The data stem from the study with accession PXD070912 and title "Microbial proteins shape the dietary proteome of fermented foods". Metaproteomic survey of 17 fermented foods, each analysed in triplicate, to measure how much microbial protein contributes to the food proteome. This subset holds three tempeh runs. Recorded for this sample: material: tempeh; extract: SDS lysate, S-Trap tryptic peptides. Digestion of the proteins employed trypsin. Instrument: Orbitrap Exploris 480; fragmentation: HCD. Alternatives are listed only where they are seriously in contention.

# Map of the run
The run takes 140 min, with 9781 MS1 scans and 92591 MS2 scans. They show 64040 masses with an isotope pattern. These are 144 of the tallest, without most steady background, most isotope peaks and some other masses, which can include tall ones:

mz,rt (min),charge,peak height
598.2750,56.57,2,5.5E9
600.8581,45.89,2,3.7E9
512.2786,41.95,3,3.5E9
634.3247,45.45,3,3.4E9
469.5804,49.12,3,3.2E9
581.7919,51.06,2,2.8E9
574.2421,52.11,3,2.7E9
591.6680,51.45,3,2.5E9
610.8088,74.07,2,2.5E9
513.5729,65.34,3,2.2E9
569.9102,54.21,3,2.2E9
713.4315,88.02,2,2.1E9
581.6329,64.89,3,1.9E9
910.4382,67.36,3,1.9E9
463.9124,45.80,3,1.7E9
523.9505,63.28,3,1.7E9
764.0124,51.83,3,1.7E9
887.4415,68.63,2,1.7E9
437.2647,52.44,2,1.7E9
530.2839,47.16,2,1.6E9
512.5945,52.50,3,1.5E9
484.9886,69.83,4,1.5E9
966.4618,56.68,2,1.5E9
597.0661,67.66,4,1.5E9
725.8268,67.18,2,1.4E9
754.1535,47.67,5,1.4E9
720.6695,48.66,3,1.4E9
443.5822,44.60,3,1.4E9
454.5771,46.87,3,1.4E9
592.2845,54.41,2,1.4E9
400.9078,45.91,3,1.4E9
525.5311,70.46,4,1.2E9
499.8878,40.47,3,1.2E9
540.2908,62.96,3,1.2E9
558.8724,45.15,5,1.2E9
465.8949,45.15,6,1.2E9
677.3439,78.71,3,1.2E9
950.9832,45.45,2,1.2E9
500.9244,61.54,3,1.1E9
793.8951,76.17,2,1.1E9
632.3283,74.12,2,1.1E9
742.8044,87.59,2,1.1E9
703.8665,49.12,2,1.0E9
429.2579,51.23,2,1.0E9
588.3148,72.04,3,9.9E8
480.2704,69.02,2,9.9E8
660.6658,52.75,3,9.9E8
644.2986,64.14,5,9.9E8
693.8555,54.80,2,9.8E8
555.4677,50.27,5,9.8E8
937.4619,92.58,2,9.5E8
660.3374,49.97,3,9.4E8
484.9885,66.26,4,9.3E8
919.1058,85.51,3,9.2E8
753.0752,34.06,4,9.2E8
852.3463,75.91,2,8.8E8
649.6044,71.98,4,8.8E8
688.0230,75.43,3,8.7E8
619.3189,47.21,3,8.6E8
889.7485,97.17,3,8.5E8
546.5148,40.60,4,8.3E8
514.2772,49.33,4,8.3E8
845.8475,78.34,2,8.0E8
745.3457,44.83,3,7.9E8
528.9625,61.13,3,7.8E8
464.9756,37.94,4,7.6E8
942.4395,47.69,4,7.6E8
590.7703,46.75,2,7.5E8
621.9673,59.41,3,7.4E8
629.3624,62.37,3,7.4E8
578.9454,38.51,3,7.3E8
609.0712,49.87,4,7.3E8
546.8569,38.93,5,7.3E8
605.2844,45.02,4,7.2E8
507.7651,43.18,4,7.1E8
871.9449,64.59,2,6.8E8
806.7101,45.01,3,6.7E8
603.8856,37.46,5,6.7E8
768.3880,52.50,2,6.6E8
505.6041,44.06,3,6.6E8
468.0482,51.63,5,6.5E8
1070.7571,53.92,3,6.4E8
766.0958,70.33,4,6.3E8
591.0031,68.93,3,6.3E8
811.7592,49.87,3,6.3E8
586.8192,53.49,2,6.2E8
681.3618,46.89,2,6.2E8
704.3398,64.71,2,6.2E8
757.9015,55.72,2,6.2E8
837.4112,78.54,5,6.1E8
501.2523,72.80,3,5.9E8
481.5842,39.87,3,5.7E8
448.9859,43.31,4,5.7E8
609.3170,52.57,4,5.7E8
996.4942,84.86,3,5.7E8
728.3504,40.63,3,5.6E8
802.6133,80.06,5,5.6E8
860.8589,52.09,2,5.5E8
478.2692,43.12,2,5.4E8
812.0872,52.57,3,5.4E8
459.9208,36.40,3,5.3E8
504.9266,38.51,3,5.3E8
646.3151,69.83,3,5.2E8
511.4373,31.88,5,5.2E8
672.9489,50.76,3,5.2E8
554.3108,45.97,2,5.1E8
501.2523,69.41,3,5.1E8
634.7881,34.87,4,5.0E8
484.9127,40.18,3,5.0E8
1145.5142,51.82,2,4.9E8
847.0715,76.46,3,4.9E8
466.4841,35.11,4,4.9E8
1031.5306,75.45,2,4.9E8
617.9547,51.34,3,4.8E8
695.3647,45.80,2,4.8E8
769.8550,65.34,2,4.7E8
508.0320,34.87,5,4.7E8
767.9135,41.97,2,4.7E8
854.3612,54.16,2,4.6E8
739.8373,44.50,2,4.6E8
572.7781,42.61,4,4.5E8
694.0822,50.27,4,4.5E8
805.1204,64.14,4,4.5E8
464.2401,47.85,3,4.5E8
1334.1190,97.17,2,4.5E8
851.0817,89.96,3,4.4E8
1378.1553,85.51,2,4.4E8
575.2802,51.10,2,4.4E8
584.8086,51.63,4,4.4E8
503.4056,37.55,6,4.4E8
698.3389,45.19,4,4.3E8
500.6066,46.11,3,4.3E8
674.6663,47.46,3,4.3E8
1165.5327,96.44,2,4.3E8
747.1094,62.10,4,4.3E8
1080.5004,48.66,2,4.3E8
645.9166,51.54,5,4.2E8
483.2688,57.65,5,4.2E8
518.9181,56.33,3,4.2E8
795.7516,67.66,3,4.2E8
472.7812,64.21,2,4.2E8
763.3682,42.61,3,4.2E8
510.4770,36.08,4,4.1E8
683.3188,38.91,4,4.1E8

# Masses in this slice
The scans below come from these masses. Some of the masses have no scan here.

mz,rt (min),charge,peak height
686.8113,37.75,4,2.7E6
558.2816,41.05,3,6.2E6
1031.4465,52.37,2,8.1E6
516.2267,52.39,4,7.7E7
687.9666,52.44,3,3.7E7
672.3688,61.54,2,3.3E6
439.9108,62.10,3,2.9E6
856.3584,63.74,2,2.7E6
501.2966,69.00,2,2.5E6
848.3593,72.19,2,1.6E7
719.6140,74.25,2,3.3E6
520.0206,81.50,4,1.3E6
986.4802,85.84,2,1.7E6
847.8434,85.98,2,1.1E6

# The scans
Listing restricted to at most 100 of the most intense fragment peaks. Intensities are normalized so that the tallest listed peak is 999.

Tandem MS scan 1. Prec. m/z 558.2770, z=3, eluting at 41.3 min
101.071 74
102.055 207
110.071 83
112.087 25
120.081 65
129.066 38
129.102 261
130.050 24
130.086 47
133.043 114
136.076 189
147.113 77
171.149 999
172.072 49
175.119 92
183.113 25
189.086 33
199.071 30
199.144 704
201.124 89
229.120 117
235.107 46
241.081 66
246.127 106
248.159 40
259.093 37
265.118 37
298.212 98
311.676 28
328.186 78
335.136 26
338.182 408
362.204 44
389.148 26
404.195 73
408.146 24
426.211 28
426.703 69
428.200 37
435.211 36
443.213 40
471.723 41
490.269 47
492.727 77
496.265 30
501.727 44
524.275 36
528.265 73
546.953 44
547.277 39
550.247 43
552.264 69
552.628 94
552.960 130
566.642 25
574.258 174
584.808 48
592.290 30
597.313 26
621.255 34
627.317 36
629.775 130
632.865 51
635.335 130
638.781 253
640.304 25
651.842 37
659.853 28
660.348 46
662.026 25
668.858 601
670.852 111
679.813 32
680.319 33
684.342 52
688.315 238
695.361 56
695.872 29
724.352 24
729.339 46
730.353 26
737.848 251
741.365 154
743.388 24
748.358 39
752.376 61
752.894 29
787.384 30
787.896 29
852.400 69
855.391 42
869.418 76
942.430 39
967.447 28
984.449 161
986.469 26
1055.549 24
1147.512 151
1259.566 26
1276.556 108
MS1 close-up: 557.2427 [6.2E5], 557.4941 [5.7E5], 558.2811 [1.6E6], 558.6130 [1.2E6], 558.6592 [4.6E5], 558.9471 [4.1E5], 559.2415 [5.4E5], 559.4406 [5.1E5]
Ranked matches: {"VVVVEYDQGGHQNTK": "90%"}
Fragment ions:
* 171.149 = a2
* 199.144 = b2
* 129.102 = y1-H2O
* 638.781 = y11 2+
* 737.848 = y13 2+
* 688.315 = y12 2+
* 102.055 = immonium E
* 136.076 = immonium Y
* 574.258 = y10 2+
* 984.449 = y9
* 741.365 = y7
* 1147.512 = y10
* 629.775 = y11-H2O 2+
* 229.120 = internal-VE
* 1276.556 = y11
* 298.212 = b3
* 201.124 = internal-VE-CO
* 110.071 = immonium H
* 328.186 = internal-VVE
* 492.727 = y9 2+
* 147.113 = y1
* 869.418 = y8
* 101.071 = immonium Q
* 426.703 = y8-NH3 2+
* 852.400 = y8-NH3
* 684.342 = y6
* 130.086 = y1-NH3
* 729.339 = y13-NH3 2+
* 362.204 = y3
* 248.159 = y2
* 435.211 = y8 2+
* 627.317 = y5
* 787.384 = y14 2+
* 592.290 = b11 2+
* 426.211 = y8-H2O 2+

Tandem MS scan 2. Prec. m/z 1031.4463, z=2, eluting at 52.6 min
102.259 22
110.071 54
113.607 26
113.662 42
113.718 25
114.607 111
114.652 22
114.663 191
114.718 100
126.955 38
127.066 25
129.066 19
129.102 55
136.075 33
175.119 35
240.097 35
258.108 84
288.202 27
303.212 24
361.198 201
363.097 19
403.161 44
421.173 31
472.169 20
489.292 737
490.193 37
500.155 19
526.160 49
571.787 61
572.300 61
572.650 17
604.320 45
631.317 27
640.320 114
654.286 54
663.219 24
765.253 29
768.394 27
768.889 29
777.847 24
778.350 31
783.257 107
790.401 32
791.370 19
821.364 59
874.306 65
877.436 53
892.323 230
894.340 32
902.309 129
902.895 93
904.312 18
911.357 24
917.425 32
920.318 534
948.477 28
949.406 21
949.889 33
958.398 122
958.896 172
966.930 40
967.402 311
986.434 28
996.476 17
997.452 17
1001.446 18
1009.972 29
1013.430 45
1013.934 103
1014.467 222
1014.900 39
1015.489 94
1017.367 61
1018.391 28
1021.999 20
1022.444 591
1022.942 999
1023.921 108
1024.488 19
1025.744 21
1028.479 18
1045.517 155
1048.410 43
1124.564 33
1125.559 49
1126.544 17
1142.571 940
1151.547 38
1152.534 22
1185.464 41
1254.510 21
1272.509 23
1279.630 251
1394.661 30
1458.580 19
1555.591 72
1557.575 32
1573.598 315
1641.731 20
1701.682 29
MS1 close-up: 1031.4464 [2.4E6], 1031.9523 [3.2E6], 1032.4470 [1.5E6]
Ranked matches: {"EQYSC[+57.0215]DHPPASWDWRK": "99%"}
Fragment ions:
* 1022.942 = precursor-NH3 2+
* 1142.571 = y9
* 489.292 = y3
* 1022.444 = precursor-H2O 2+
* 920.318 = b7
* 1573.598 = b13
* 1279.630 = y10
* 892.323 = a7
* 958.896 = b15 2+ isotope
* 1045.517 = y8
* 902.309 = b7-H2O
* 958.398 = b15 2+
* 640.320 = y10 2+
* 783.257 = b6
* 902.895 = y14 2+
* 258.108 = b2
* 1555.591 = b13-H2O
* 1017.367 = b8
* 571.787 = y9 2+
* 821.364 = y13 2+
* 129.102 = y1-H2O
* 654.286 = internal-PPASWD
* 110.071 = immonium H
* 877.436 = y6
* 526.160 = internal-YSC[+57.0215]D
* 1125.559 = y9-NH3
* 604.320 = y4
* 403.161 = b3-H2O
* 1185.464 = b10
* 966.930 = y15 2+
* 490.193 = b4-H2O
* 240.097 = b2-H2O
* 136.075 = immonium Y
* 949.889 = b15-NH3 2+
* 1124.564 = y9-H2O
* 790.401 = y5
* 778.350 = y12 2+ isotope
* 421.173 = b3
* 1394.661 = y11
* 765.253 = b6-H2O
* 948.477 = y7
* 631.317 = y10-H2O 2+
* 303.212 = y2
* 777.847 = y12 2+
* 1272.509 = b11
* 1641.731 = y13
* 500.155 = internal-SC[+57.0215]DH
* 363.097 = internal-SC[+57.0215]D
* 1458.580 = b12

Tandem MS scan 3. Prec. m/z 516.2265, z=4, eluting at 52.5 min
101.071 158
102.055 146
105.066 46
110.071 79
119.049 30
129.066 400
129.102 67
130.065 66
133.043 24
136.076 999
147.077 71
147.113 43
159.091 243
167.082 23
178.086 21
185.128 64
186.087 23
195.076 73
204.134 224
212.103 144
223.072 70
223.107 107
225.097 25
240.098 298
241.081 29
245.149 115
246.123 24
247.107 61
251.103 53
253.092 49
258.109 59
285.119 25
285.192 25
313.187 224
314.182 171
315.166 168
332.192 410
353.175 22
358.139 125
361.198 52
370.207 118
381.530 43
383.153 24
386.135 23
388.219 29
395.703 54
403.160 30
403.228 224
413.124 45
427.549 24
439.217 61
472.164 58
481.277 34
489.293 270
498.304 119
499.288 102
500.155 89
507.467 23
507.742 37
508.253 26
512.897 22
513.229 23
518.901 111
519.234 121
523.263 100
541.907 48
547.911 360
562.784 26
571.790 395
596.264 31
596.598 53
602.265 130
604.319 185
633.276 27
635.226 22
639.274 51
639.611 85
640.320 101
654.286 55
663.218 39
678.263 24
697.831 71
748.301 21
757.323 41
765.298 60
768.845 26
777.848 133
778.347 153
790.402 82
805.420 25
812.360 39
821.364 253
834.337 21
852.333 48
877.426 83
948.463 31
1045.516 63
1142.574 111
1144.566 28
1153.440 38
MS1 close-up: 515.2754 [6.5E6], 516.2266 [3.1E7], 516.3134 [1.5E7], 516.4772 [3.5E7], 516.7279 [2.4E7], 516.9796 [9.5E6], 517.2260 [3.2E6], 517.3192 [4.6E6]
Same neutral mass as scan 2, in a different charge state and at about the same time. The peaks in common include scan 2's y6, y7, y8, y9, y9 2+, y10 2+, y12 2+ and y13 2+.
Ranked matches: {"EQYSC[+57.0215]DHPPASWDWRK": "99%"}
Fragment ions:
* 136.076 = immonium Y
* 571.790 = y9 2+
* 547.911 = y13 3+
* 240.098 = b2-H2O
* 489.293 = y3
* 821.364 = y13 2+
* 159.091 = immonium W
* 604.319 = y4
* 101.071 = immonium Q
* 778.347 = y12 2+ isotope
* 102.055 = a1
* 777.848 = y12 2+
* 602.265 = y14 3+
* 519.234 = y12 3+ isotope
* 245.149 = y3 2+
* 518.901 = y12 3+
* 1142.574 = y9
* 223.107 = internal-YS-CO
* 640.320 = y10 2+
* 523.263 = y8 2+
* 500.155 = internal-SC[+57.0215]DH
* 877.426 = y6
* 790.402 = y5
* 110.071 = immonium H
* 697.831 = y11 2+
* 129.102 = y1-H2O
* 1045.516 = y8
* 439.217 = y6 2+
* 258.109 = b2
* 654.286 = internal-PPASWD
* 395.703 = y5 2+
* 251.103 = internal-YS
* 253.092 = internal-DH
* 413.124 = internal-C[+57.0215]DH
* 147.113 = y1
* 381.530 = y9 3+
* 812.360 = y13-H2O 2+
* 948.463 = y7
* 403.160 = b3-H2O
* 241.081 = b2-NH3
* 562.784 = y9-H2O 2+
* 768.845 = y12-H2O 2+
* 225.097 = internal-DH-CO
* 133.043 = immonium C(cam)

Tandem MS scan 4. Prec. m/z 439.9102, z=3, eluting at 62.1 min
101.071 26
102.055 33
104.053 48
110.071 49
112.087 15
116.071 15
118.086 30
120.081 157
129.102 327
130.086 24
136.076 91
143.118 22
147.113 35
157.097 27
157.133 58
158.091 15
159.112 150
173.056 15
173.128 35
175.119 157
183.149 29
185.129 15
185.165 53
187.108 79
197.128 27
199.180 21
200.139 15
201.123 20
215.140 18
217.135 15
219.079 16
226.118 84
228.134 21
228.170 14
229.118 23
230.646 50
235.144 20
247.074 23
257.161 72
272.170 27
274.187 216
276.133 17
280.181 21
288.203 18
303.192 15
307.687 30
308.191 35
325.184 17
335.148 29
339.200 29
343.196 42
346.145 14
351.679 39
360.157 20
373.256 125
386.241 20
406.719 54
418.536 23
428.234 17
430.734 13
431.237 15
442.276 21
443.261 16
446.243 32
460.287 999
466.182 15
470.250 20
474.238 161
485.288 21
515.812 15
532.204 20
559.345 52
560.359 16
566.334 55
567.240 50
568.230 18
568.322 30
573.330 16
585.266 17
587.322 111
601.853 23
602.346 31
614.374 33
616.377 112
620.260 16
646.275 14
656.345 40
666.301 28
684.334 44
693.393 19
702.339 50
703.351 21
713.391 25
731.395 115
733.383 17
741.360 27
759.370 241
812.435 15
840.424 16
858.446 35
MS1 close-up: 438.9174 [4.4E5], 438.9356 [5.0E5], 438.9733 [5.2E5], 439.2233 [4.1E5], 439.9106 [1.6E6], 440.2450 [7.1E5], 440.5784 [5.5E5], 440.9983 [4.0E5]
Ranked matches: {"KVDMLDGVSVVR": "99%"}
Fragment ions:
* 460.287 = y4
* 129.102 = internal-GV-CO
* 759.370 = b7
* 274.187 = y2
* 474.238 = b4
* 175.119 = y1
* 159.112 = internal-VS-CO
* 373.256 = y3
* 731.395 = y7
* 616.377 = y6
* 587.322 = b5
* 187.108 = internal-VS
* 257.161 = y2-NH3
* 230.646 = y4 2+
* 702.339 = b6
* 104.053 = immonium M
* 684.334 = b6-H2O
* 343.196 = b3
* 351.679 = b6 2+
* 858.446 = b8
* 446.243 = a4
* 157.097 = internal-GV
* 741.360 = b7-H2O
* 713.391 = y7-H2O
* 247.074 = internal-DM
* 229.118 = internal-LD
* 442.276 = y4-H2O
* 280.181 = y5 2+
* 360.157 = internal-DML
* 201.123 = internal-LD-CO
* 325.184 = b3-H2O
* 443.261 = y4-NH3
* 840.424 = b8-H2O
* 219.079 = internal-DM-CO
* 158.091 = y1-NH3
* 173.056 = internal-DG
* 112.087 = immonium R-NH3
* 228.170 = b2
* 346.145 = internal-VDM

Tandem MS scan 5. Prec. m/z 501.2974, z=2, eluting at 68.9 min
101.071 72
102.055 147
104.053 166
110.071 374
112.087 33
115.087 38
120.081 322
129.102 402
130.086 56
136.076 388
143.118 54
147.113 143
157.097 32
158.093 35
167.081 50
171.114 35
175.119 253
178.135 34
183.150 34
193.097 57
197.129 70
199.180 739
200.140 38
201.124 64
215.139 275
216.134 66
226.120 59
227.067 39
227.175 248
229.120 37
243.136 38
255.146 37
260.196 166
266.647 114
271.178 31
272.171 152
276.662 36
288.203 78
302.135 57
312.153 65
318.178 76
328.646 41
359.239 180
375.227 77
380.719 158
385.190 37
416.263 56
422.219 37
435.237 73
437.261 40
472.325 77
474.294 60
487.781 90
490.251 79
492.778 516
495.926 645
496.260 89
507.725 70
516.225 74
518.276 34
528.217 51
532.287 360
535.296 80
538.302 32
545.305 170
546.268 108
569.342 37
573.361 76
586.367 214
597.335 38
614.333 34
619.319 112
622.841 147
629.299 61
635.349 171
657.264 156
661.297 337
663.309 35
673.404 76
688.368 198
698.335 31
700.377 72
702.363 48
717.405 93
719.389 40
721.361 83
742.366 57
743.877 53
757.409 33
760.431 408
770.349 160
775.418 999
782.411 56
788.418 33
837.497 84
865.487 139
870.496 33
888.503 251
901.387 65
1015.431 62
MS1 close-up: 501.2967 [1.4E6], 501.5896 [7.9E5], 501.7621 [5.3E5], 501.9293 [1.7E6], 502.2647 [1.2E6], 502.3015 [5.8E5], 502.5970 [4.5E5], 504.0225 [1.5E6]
Ranked matches: {"ILSDVVDLK": "99%"}
Fragment ions:
* 775.418 = y7
* 199.180 = a2
* 492.778 = precursor-NH3 2+
* 129.102 = y1-H2O
* 888.503 = y8
* 227.175 = b2
* 260.196 = y2
* 147.113 = y1
* 375.227 = y3
* 573.361 = y5
* 474.294 = y4
* 302.135 = internal-SDV
* 130.086 = y1-NH3
* 870.496 = y8-H2O
* 757.409 = y7-H2O

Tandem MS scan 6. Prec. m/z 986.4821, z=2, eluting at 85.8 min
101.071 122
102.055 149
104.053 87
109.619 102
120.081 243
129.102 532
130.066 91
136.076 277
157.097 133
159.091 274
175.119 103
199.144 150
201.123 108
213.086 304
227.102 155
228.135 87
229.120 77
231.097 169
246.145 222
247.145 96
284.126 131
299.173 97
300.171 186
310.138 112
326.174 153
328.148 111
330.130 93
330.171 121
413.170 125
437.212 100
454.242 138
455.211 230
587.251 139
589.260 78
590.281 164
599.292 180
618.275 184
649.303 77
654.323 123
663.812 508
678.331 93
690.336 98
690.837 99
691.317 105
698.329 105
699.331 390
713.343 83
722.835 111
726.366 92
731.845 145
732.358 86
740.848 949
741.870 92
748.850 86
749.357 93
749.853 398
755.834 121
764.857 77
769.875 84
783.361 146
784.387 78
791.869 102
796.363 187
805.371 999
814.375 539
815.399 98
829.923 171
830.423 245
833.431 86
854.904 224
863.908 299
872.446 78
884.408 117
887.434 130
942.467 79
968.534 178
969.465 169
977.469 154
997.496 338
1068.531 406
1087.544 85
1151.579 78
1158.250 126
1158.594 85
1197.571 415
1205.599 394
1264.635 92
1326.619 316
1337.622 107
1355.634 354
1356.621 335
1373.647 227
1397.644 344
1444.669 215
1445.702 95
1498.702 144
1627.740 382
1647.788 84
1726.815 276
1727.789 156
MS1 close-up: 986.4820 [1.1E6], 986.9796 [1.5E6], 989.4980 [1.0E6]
Ranked matches: {"VDRPADETLAEEATEVVGA": "99%"}
Fragment ions:
* 805.371 = b15-H2O 2+
* 740.848 = b14-H2O 2+
* 814.375 = b15 2+
* 129.102 = internal-VG-CO
* 663.812 = b12 2+
* 1197.571 = b11
* 1068.531 = b10
* 749.853 = b14 2+
* 699.331 = b13 2+
* 1627.740 = b15
* 1397.644 = b13
* 997.496 = b9
* 1326.619 = b12
* 213.086 = internal-ET-H2O
* 863.908 = b16 2+
* 1726.815 = b16
* 854.904 = b16-H2O 2+
* 246.145 = y3
* 599.292 = b11 2+
* 231.097 = internal-ET
* 590.281 = b11-H2O 2+
* 977.469 = precursor-H2O 2+
* 199.144 = internal-VV
* 102.055 = immonium E
* 783.361 = b7
* 1498.702 = b14
* 157.097 = internal-VG
* 284.126 = internal-PAD
* 654.323 = b6
* 884.408 = b8
* 201.123 = internal-EV-CO
* 330.130 = internal-AEE
* 228.135 = y3-H2O
* 229.120 = internal-EV

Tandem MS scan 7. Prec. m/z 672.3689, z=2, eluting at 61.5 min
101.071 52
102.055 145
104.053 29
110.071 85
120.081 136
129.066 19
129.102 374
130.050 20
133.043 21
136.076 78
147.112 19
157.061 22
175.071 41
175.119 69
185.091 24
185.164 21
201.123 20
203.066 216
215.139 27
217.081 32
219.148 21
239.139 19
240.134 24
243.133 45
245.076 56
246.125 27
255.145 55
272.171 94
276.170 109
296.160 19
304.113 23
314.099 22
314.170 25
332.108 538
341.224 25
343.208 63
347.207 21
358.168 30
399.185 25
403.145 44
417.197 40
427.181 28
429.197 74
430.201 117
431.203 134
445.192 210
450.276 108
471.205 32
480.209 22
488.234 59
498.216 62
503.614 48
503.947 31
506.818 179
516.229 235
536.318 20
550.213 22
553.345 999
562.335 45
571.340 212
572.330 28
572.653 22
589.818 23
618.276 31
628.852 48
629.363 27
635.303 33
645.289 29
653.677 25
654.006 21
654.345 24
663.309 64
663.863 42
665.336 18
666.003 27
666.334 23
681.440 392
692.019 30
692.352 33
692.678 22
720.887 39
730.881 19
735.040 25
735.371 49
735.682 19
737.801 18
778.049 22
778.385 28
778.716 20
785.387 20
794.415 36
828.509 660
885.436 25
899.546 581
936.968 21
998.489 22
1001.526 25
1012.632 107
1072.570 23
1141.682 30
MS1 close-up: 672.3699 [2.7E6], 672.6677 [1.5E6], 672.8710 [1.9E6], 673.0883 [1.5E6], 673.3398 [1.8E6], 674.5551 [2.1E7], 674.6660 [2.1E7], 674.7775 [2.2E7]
Ranked matches: {"SDELAFKPIAPR": "99%"}
Fragment ions:
* 553.345 = y5
* 828.509 = y7
* 899.546 = y8
* 332.108 = b3
* 681.440 = y6
* 516.229 = b5
* 203.066 = b2
* 571.340 = y10 2+
* 445.192 = b4
* 506.818 = y9 2+
* 102.055 = immonium E
* 120.081 = immonium F
* 276.170 = internal-FK
* 450.276 = y8 2+
* 1012.632 = y9
* 272.171 = y2
* 429.197 = internal-DELA
* 175.119 = y1
* 343.208 = y3
* 498.216 = b5-H2O
* 488.234 = a5
* 245.076 = internal-DE
* 255.145 = y2-NH3
* 628.852 = y11 2+
* 243.133 = internal-EL
* 562.335 = y10-H2O 2+
* 175.071 = a2
* 417.197 = a4
* 217.081 = internal-DE-CO
* 645.289 = b6-H2O
* 427.181 = b4-H2O
* 215.139 = internal-EL-CO
* 314.170 = internal-ELA
* 1001.526 = b9
* 341.224 = y6 2+
* 1072.570 = b10
* 304.113 = a3
* 314.099 = b3-H2O
* 347.207 = internal-AFK
* 536.318 = y5-NH3
* 296.160 = internal-ELA-H2O

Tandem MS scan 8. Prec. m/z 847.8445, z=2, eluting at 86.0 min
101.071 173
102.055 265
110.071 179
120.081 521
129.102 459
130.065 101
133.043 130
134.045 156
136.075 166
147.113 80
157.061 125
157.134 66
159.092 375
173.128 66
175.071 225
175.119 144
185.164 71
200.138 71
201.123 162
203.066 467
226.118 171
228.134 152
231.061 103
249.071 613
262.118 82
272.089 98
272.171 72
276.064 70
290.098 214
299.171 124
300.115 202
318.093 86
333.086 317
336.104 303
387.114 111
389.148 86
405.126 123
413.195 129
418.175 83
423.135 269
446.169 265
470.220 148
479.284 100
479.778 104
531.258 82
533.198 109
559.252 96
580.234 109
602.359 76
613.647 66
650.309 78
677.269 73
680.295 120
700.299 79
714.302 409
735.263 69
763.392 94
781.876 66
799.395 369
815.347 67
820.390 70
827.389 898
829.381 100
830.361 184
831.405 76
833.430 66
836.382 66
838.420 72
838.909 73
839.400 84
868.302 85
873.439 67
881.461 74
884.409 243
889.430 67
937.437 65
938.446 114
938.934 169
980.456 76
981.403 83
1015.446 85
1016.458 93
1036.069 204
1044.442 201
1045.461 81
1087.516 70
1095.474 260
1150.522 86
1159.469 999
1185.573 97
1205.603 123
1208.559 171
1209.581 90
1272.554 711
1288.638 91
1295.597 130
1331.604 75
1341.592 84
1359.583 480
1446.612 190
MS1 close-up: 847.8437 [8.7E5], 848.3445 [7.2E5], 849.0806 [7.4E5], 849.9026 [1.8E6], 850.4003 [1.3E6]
Ranked matches: {"C[+39.9949]RLGPM[+15.9949]IGC[+57.0215]DLSSDD": "65%", "C[+39.9949]RLGP[+15.9949]MIGC[+57.0215]DLSSDD": "10%", "none of these": "25%"}
Localization is not certain.
Fragment ions for the leading candidate:
* 1159.469 = b10
* 827.389 = b7
* 1272.554 = b11
* 249.071 = y2
* 1359.583 = b12
* 714.302 = b6
* 799.395 = a7
* 333.086 = internal-GC[+57.0215]D
* 336.104 = y3
* 423.135 = y4
* 446.169 = internal-IGC[+57.0215]D
* 1095.474 = b10-CH4SO
* 884.409 = b8
* 290.098 = internal-SSD
* 300.115 = b2
* 1044.442 = b9
* 1446.612 = b13
* 1208.559 = b11-CH4SO
* 134.045 = y1
* 470.220 = b4
* 133.043 = immonium C(cam)
* 413.195 = b3
* 405.126 = y4-H2O
* 680.295 = b12 2+
* 580.234 = b10 2+
* 231.061 = y2-H2O
* 272.089 = internal-SSD-H2O
* 763.392 = b7-CH4SO
* 389.148 = internal-C[+57.0215]DL
* 318.093 = y3-H2O
* 868.302 = y8
* 650.309 = b6-CH4SO

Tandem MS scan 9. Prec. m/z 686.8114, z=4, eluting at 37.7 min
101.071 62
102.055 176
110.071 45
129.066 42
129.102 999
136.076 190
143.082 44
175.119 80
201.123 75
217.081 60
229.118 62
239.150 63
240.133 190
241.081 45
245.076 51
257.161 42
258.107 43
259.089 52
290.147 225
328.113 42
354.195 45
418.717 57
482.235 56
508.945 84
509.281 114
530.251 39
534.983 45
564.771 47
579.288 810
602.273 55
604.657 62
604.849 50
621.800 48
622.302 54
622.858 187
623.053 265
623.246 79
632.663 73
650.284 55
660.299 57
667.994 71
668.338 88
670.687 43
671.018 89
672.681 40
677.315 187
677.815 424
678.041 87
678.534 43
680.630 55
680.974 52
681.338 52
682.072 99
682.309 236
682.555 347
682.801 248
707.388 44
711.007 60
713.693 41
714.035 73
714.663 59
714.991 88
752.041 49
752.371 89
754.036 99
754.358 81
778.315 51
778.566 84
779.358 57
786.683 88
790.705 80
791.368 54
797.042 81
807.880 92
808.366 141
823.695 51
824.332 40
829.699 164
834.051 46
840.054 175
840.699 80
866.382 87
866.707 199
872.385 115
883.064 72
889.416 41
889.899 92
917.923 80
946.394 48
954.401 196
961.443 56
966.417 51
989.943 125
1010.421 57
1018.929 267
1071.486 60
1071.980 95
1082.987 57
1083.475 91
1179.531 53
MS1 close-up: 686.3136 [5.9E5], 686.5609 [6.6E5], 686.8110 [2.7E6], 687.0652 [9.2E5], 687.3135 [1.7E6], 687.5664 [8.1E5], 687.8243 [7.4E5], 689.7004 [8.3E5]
Ranked matches: {"KQESEYGSGYGGRSEYEEKPSYGR as its M+1 isotope": "90%"}
Fragment ions:
* 579.288 = y5
* 682.555 = precursor-NH3 4+ isotope
* 1018.929 = b18 2+
* 682.801 = precursor-NH3 4+ 2nd isotope
* 682.309 = precursor-NH3 4+
* 290.147 = y5 2+
* 954.401 = b17 2+
* 136.076 = immonium Y
* 240.133 = b2-NH3
* 102.055 = immonium E
* 829.699 = y22 3+
* 808.366 = b15 2+
* 989.943 = y18 2+
* 872.385 = y23 3+
* 682.072 = precursor-H2O 4+
* 1071.980 = y19 2+ isotope
* 889.899 = b16 2+
* 807.880 = y14 2+
* 786.683 = y21 3+
* 714.991 = y19 3+ isotope
* 175.119 = y1
* 917.923 = y16 2+
* 239.150 = b2-H2O
* 101.071 = immonium Q
* 1071.486 = y19 2+
* 714.663 = y19 3+
* 1082.987 = b19 2+
* 660.299 = y18 3+
* 779.358 = y13 2+
* 1010.421 = b18-NH3 2+
* 418.717 = y7 2+
* 482.235 = y4
* 961.443 = y17 2+
* 602.273 = b5
* 1179.531 = y21 2+
* 966.417 = b9
* 564.771 = y9 2+
* 354.195 = y6 2+
* 707.388 = y6
* 257.161 = b2
* 889.416 = y15 2+

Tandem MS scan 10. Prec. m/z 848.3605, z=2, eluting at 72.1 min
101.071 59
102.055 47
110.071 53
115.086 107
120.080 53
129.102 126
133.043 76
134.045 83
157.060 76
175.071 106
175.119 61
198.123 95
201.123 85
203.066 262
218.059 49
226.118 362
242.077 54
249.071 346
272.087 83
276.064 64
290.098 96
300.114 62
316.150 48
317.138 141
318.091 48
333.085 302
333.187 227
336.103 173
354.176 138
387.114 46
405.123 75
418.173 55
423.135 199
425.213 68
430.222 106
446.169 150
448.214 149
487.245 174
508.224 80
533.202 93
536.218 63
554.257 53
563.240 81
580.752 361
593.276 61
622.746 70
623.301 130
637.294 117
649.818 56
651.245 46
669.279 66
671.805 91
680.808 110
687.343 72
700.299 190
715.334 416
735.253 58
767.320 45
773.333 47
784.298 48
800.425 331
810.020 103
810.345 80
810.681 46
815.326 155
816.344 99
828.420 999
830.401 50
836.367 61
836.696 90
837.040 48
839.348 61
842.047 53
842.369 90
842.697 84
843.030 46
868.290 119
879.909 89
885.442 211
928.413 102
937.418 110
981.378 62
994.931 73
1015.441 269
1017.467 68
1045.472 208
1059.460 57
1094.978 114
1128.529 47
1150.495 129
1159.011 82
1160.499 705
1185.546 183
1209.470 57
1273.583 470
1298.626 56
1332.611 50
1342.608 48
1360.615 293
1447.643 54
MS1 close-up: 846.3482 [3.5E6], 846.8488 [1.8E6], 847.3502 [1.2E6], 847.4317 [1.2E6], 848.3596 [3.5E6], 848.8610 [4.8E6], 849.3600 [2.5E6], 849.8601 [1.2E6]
Ranked matches: {"C[+57.0215]RLGPMIGC[+57.0215]DLSSDD": "99%"}
Fragment ions:
* 828.420 = b7
* 1160.499 = b10
* 1273.583 = b11
* 715.334 = b6
* 580.752 = b10 2+
* 249.071 = y2
* 800.425 = a7
* 333.085 = internal-GC[+57.0215]D
* 1360.615 = b12
* 203.066 = internal-SD
* 885.442 = b8
* 1045.472 = b9
* 423.135 = y4
* 487.245 = b4
* 336.103 = y3
* 446.169 = internal-IGC[+57.0215]D
* 317.138 = b2
* 868.290 = y8
* 637.294 = b11 2+
* 680.808 = b12 2+
* 175.071 = internal-SS
* 430.222 = b3
* 290.098 = internal-SSD
* 671.805 = b12-H2O 2+
* 201.123 = internal-LS
* 134.045 = y1
* 272.087 = internal-SSD-H2O
* 157.060 = internal-SS-H2O
* 133.043 = a1
* 405.123 = y4-H2O
* 687.343 = a6
* 276.064 = internal-C[+57.0215]D
* 536.218 = y5
* 300.114 = b2-NH3
* 981.378 = y9
* 839.348 = precursor-H2O 2+
* 1209.470 = y11
* 1447.643 = b13
* 1332.611 = a12
* 218.059 = internal-GC[+57.0215]
* 318.091 = y3-H2O
* 1342.608 = b12-H2O
* 316.150 = internal-DLS
* 773.333 = b14-NH3 2+
* 651.245 = y6

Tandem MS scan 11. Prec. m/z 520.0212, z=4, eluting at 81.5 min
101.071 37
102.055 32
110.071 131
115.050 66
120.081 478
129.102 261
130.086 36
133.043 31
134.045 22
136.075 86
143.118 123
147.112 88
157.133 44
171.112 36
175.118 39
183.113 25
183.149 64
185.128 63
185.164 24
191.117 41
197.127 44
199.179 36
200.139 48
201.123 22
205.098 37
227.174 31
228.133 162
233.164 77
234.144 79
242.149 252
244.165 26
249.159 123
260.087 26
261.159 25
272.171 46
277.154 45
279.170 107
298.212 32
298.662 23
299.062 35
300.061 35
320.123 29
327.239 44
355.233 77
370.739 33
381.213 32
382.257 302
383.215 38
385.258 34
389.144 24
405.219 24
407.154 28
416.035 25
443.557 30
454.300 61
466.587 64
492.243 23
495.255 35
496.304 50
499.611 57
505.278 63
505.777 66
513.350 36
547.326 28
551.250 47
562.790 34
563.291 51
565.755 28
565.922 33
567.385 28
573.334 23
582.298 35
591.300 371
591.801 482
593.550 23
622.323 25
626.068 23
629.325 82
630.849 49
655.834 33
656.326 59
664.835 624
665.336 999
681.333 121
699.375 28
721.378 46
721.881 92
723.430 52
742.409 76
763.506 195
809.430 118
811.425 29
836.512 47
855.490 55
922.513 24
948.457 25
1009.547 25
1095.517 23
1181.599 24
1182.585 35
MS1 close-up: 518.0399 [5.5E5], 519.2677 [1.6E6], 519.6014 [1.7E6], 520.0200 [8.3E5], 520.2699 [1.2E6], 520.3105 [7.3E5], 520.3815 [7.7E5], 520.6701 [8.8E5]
Ranked matches: {"AFKGFGC[+57.0215]DTSAVINILAHR": "90%"}
Fragment ions:
* 120.081 = immonium F
* 591.300 = b6-NH3
* 110.071 = immonium H
* 723.430 = y6
* 496.304 = y4
* 836.512 = y7
* 191.117 = a2
* 175.118 = y1
* 383.215 = y3
* 133.043 = immonium C(cam)
* 547.326 = y10 2+
Probable second peptide in the scan: GGLFGDSIKWNFSK/3 at m/z 519.27, with b2 115.050, y1 147.112, b3 228.133, y2 234.144, y3 381.213, y4 495.255, y5 681.333, y6 809.430, y7 922.513, y8 1009.547, y10 1181.599

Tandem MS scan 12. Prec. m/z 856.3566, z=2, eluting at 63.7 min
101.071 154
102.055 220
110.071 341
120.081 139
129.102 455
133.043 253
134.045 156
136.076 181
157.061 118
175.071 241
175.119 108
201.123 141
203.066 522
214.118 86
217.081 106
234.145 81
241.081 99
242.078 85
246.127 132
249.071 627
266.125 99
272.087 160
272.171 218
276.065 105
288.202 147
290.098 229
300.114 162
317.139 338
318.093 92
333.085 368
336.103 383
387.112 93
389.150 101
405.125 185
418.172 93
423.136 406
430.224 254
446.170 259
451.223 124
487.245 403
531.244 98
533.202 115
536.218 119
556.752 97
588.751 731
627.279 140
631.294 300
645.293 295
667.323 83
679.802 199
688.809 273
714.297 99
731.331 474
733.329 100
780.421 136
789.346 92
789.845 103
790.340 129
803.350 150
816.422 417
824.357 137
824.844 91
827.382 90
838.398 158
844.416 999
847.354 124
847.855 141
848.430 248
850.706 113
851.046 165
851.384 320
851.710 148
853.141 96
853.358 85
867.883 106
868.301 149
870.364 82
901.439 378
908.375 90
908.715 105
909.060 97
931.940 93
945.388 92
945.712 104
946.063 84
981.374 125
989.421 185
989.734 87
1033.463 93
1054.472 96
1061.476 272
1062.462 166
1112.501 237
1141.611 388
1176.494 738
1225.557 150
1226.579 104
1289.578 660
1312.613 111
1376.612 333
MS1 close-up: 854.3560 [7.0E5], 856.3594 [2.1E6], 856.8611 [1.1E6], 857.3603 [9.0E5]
Relative to scan 10, this peptide measures about 15.99 Da heavier. The peaks in common include that scan's b4, y1, y2, y3, y4, y5, y8 and y9. Shifted by that mass: that scan's b6 to 731.331, b7 to 844.416, b8 to 901.439, b9 to 1061.476, b10 to 1176.494.
Ranked matches: {"C[+57.0215]RLGPM[+15.9949]IGC[+57.0215]DLSSDD": "99%"}
Fragment ions:
* 844.416 = b7
* 1176.494 = b10
* 588.751 = b10 2+
* 1289.578 = b11
* 249.071 = y2
* 203.066 = internal-SD
* 731.331 = b6
* 816.422 = a7
* 423.136 = y4
* 487.245 = b4
* 336.103 = y3
* 901.439 = b8
* 333.085 = internal-GC[+57.0215]D
* 317.139 = b2
* 1376.612 = b12
* 645.293 = b11 2+
* 688.809 = b12 2+
* 1061.476 = b9
* 446.170 = internal-IGC[+57.0215]D
* 430.224 = b3
* 133.043 = a1
* 175.071 = internal-SS
* 1112.501 = b10-CH4SO
* 290.098 = internal-SSD
* 679.802 = b12-H2O 2+
* 405.125 = y4-H2O
* 300.114 = b2-NH3
* 272.087 = internal-SSD-H2O
* 134.045 = y1
* 868.301 = y8
* 201.123 = internal-LS
* 847.855 = precursor-H2O 2+ isotope
* 824.357 = precursor-CH4SO 2+
* 780.421 = b7-CH4SO
* 790.340 = b14 2+ isotope
* 981.374 = y9
* 451.223 = b8 2+
* 847.354 = precursor-H2O 2+
* 536.218 = y5
* 157.061 = internal-SS-H2O
* 1312.613 = b12-CH4SO
* 276.065 = internal-C[+57.0215]D
* 789.845 = b14 2+
* 389.150 = internal-C[+57.0215]DL
* 318.093 = y3-H2O
* 827.382 = b7-NH3

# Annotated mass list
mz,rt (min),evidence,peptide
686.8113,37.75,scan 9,KQESEYGSGYGGRSEYEEKPSYGR as its M+1 isotope
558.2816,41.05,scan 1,VVVVEYDQGGHQNTK
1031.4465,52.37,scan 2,EQYSC[+57.0215]DHPPASWDWRK
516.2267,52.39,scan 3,EQYSC[+57.0215]DHPPASWDWRK
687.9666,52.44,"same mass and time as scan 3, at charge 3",EQYSC[+57.0215]DHPPASWDWRK
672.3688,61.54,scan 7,SDELAFKPIAPR
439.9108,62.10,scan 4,KVDMLDGVSVVR
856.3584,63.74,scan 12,C[+57.0215]RLGPM[+15.9949]IGC[+57.0215]DLSSDD
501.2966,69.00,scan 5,ILSDVVDLK
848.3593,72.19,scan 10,C[+57.0215]RLGPMIGC[+57.0215]DLSSDD
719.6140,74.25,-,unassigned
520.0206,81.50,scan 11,AFKGFGC[+57.0215]DTSAVINILAHR
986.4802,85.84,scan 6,VDRPADETLAEEATEVVGA
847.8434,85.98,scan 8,C[+39.9949]RLGPM[+15.9949]IGC[+57.0215]DLSSDD (uncertain)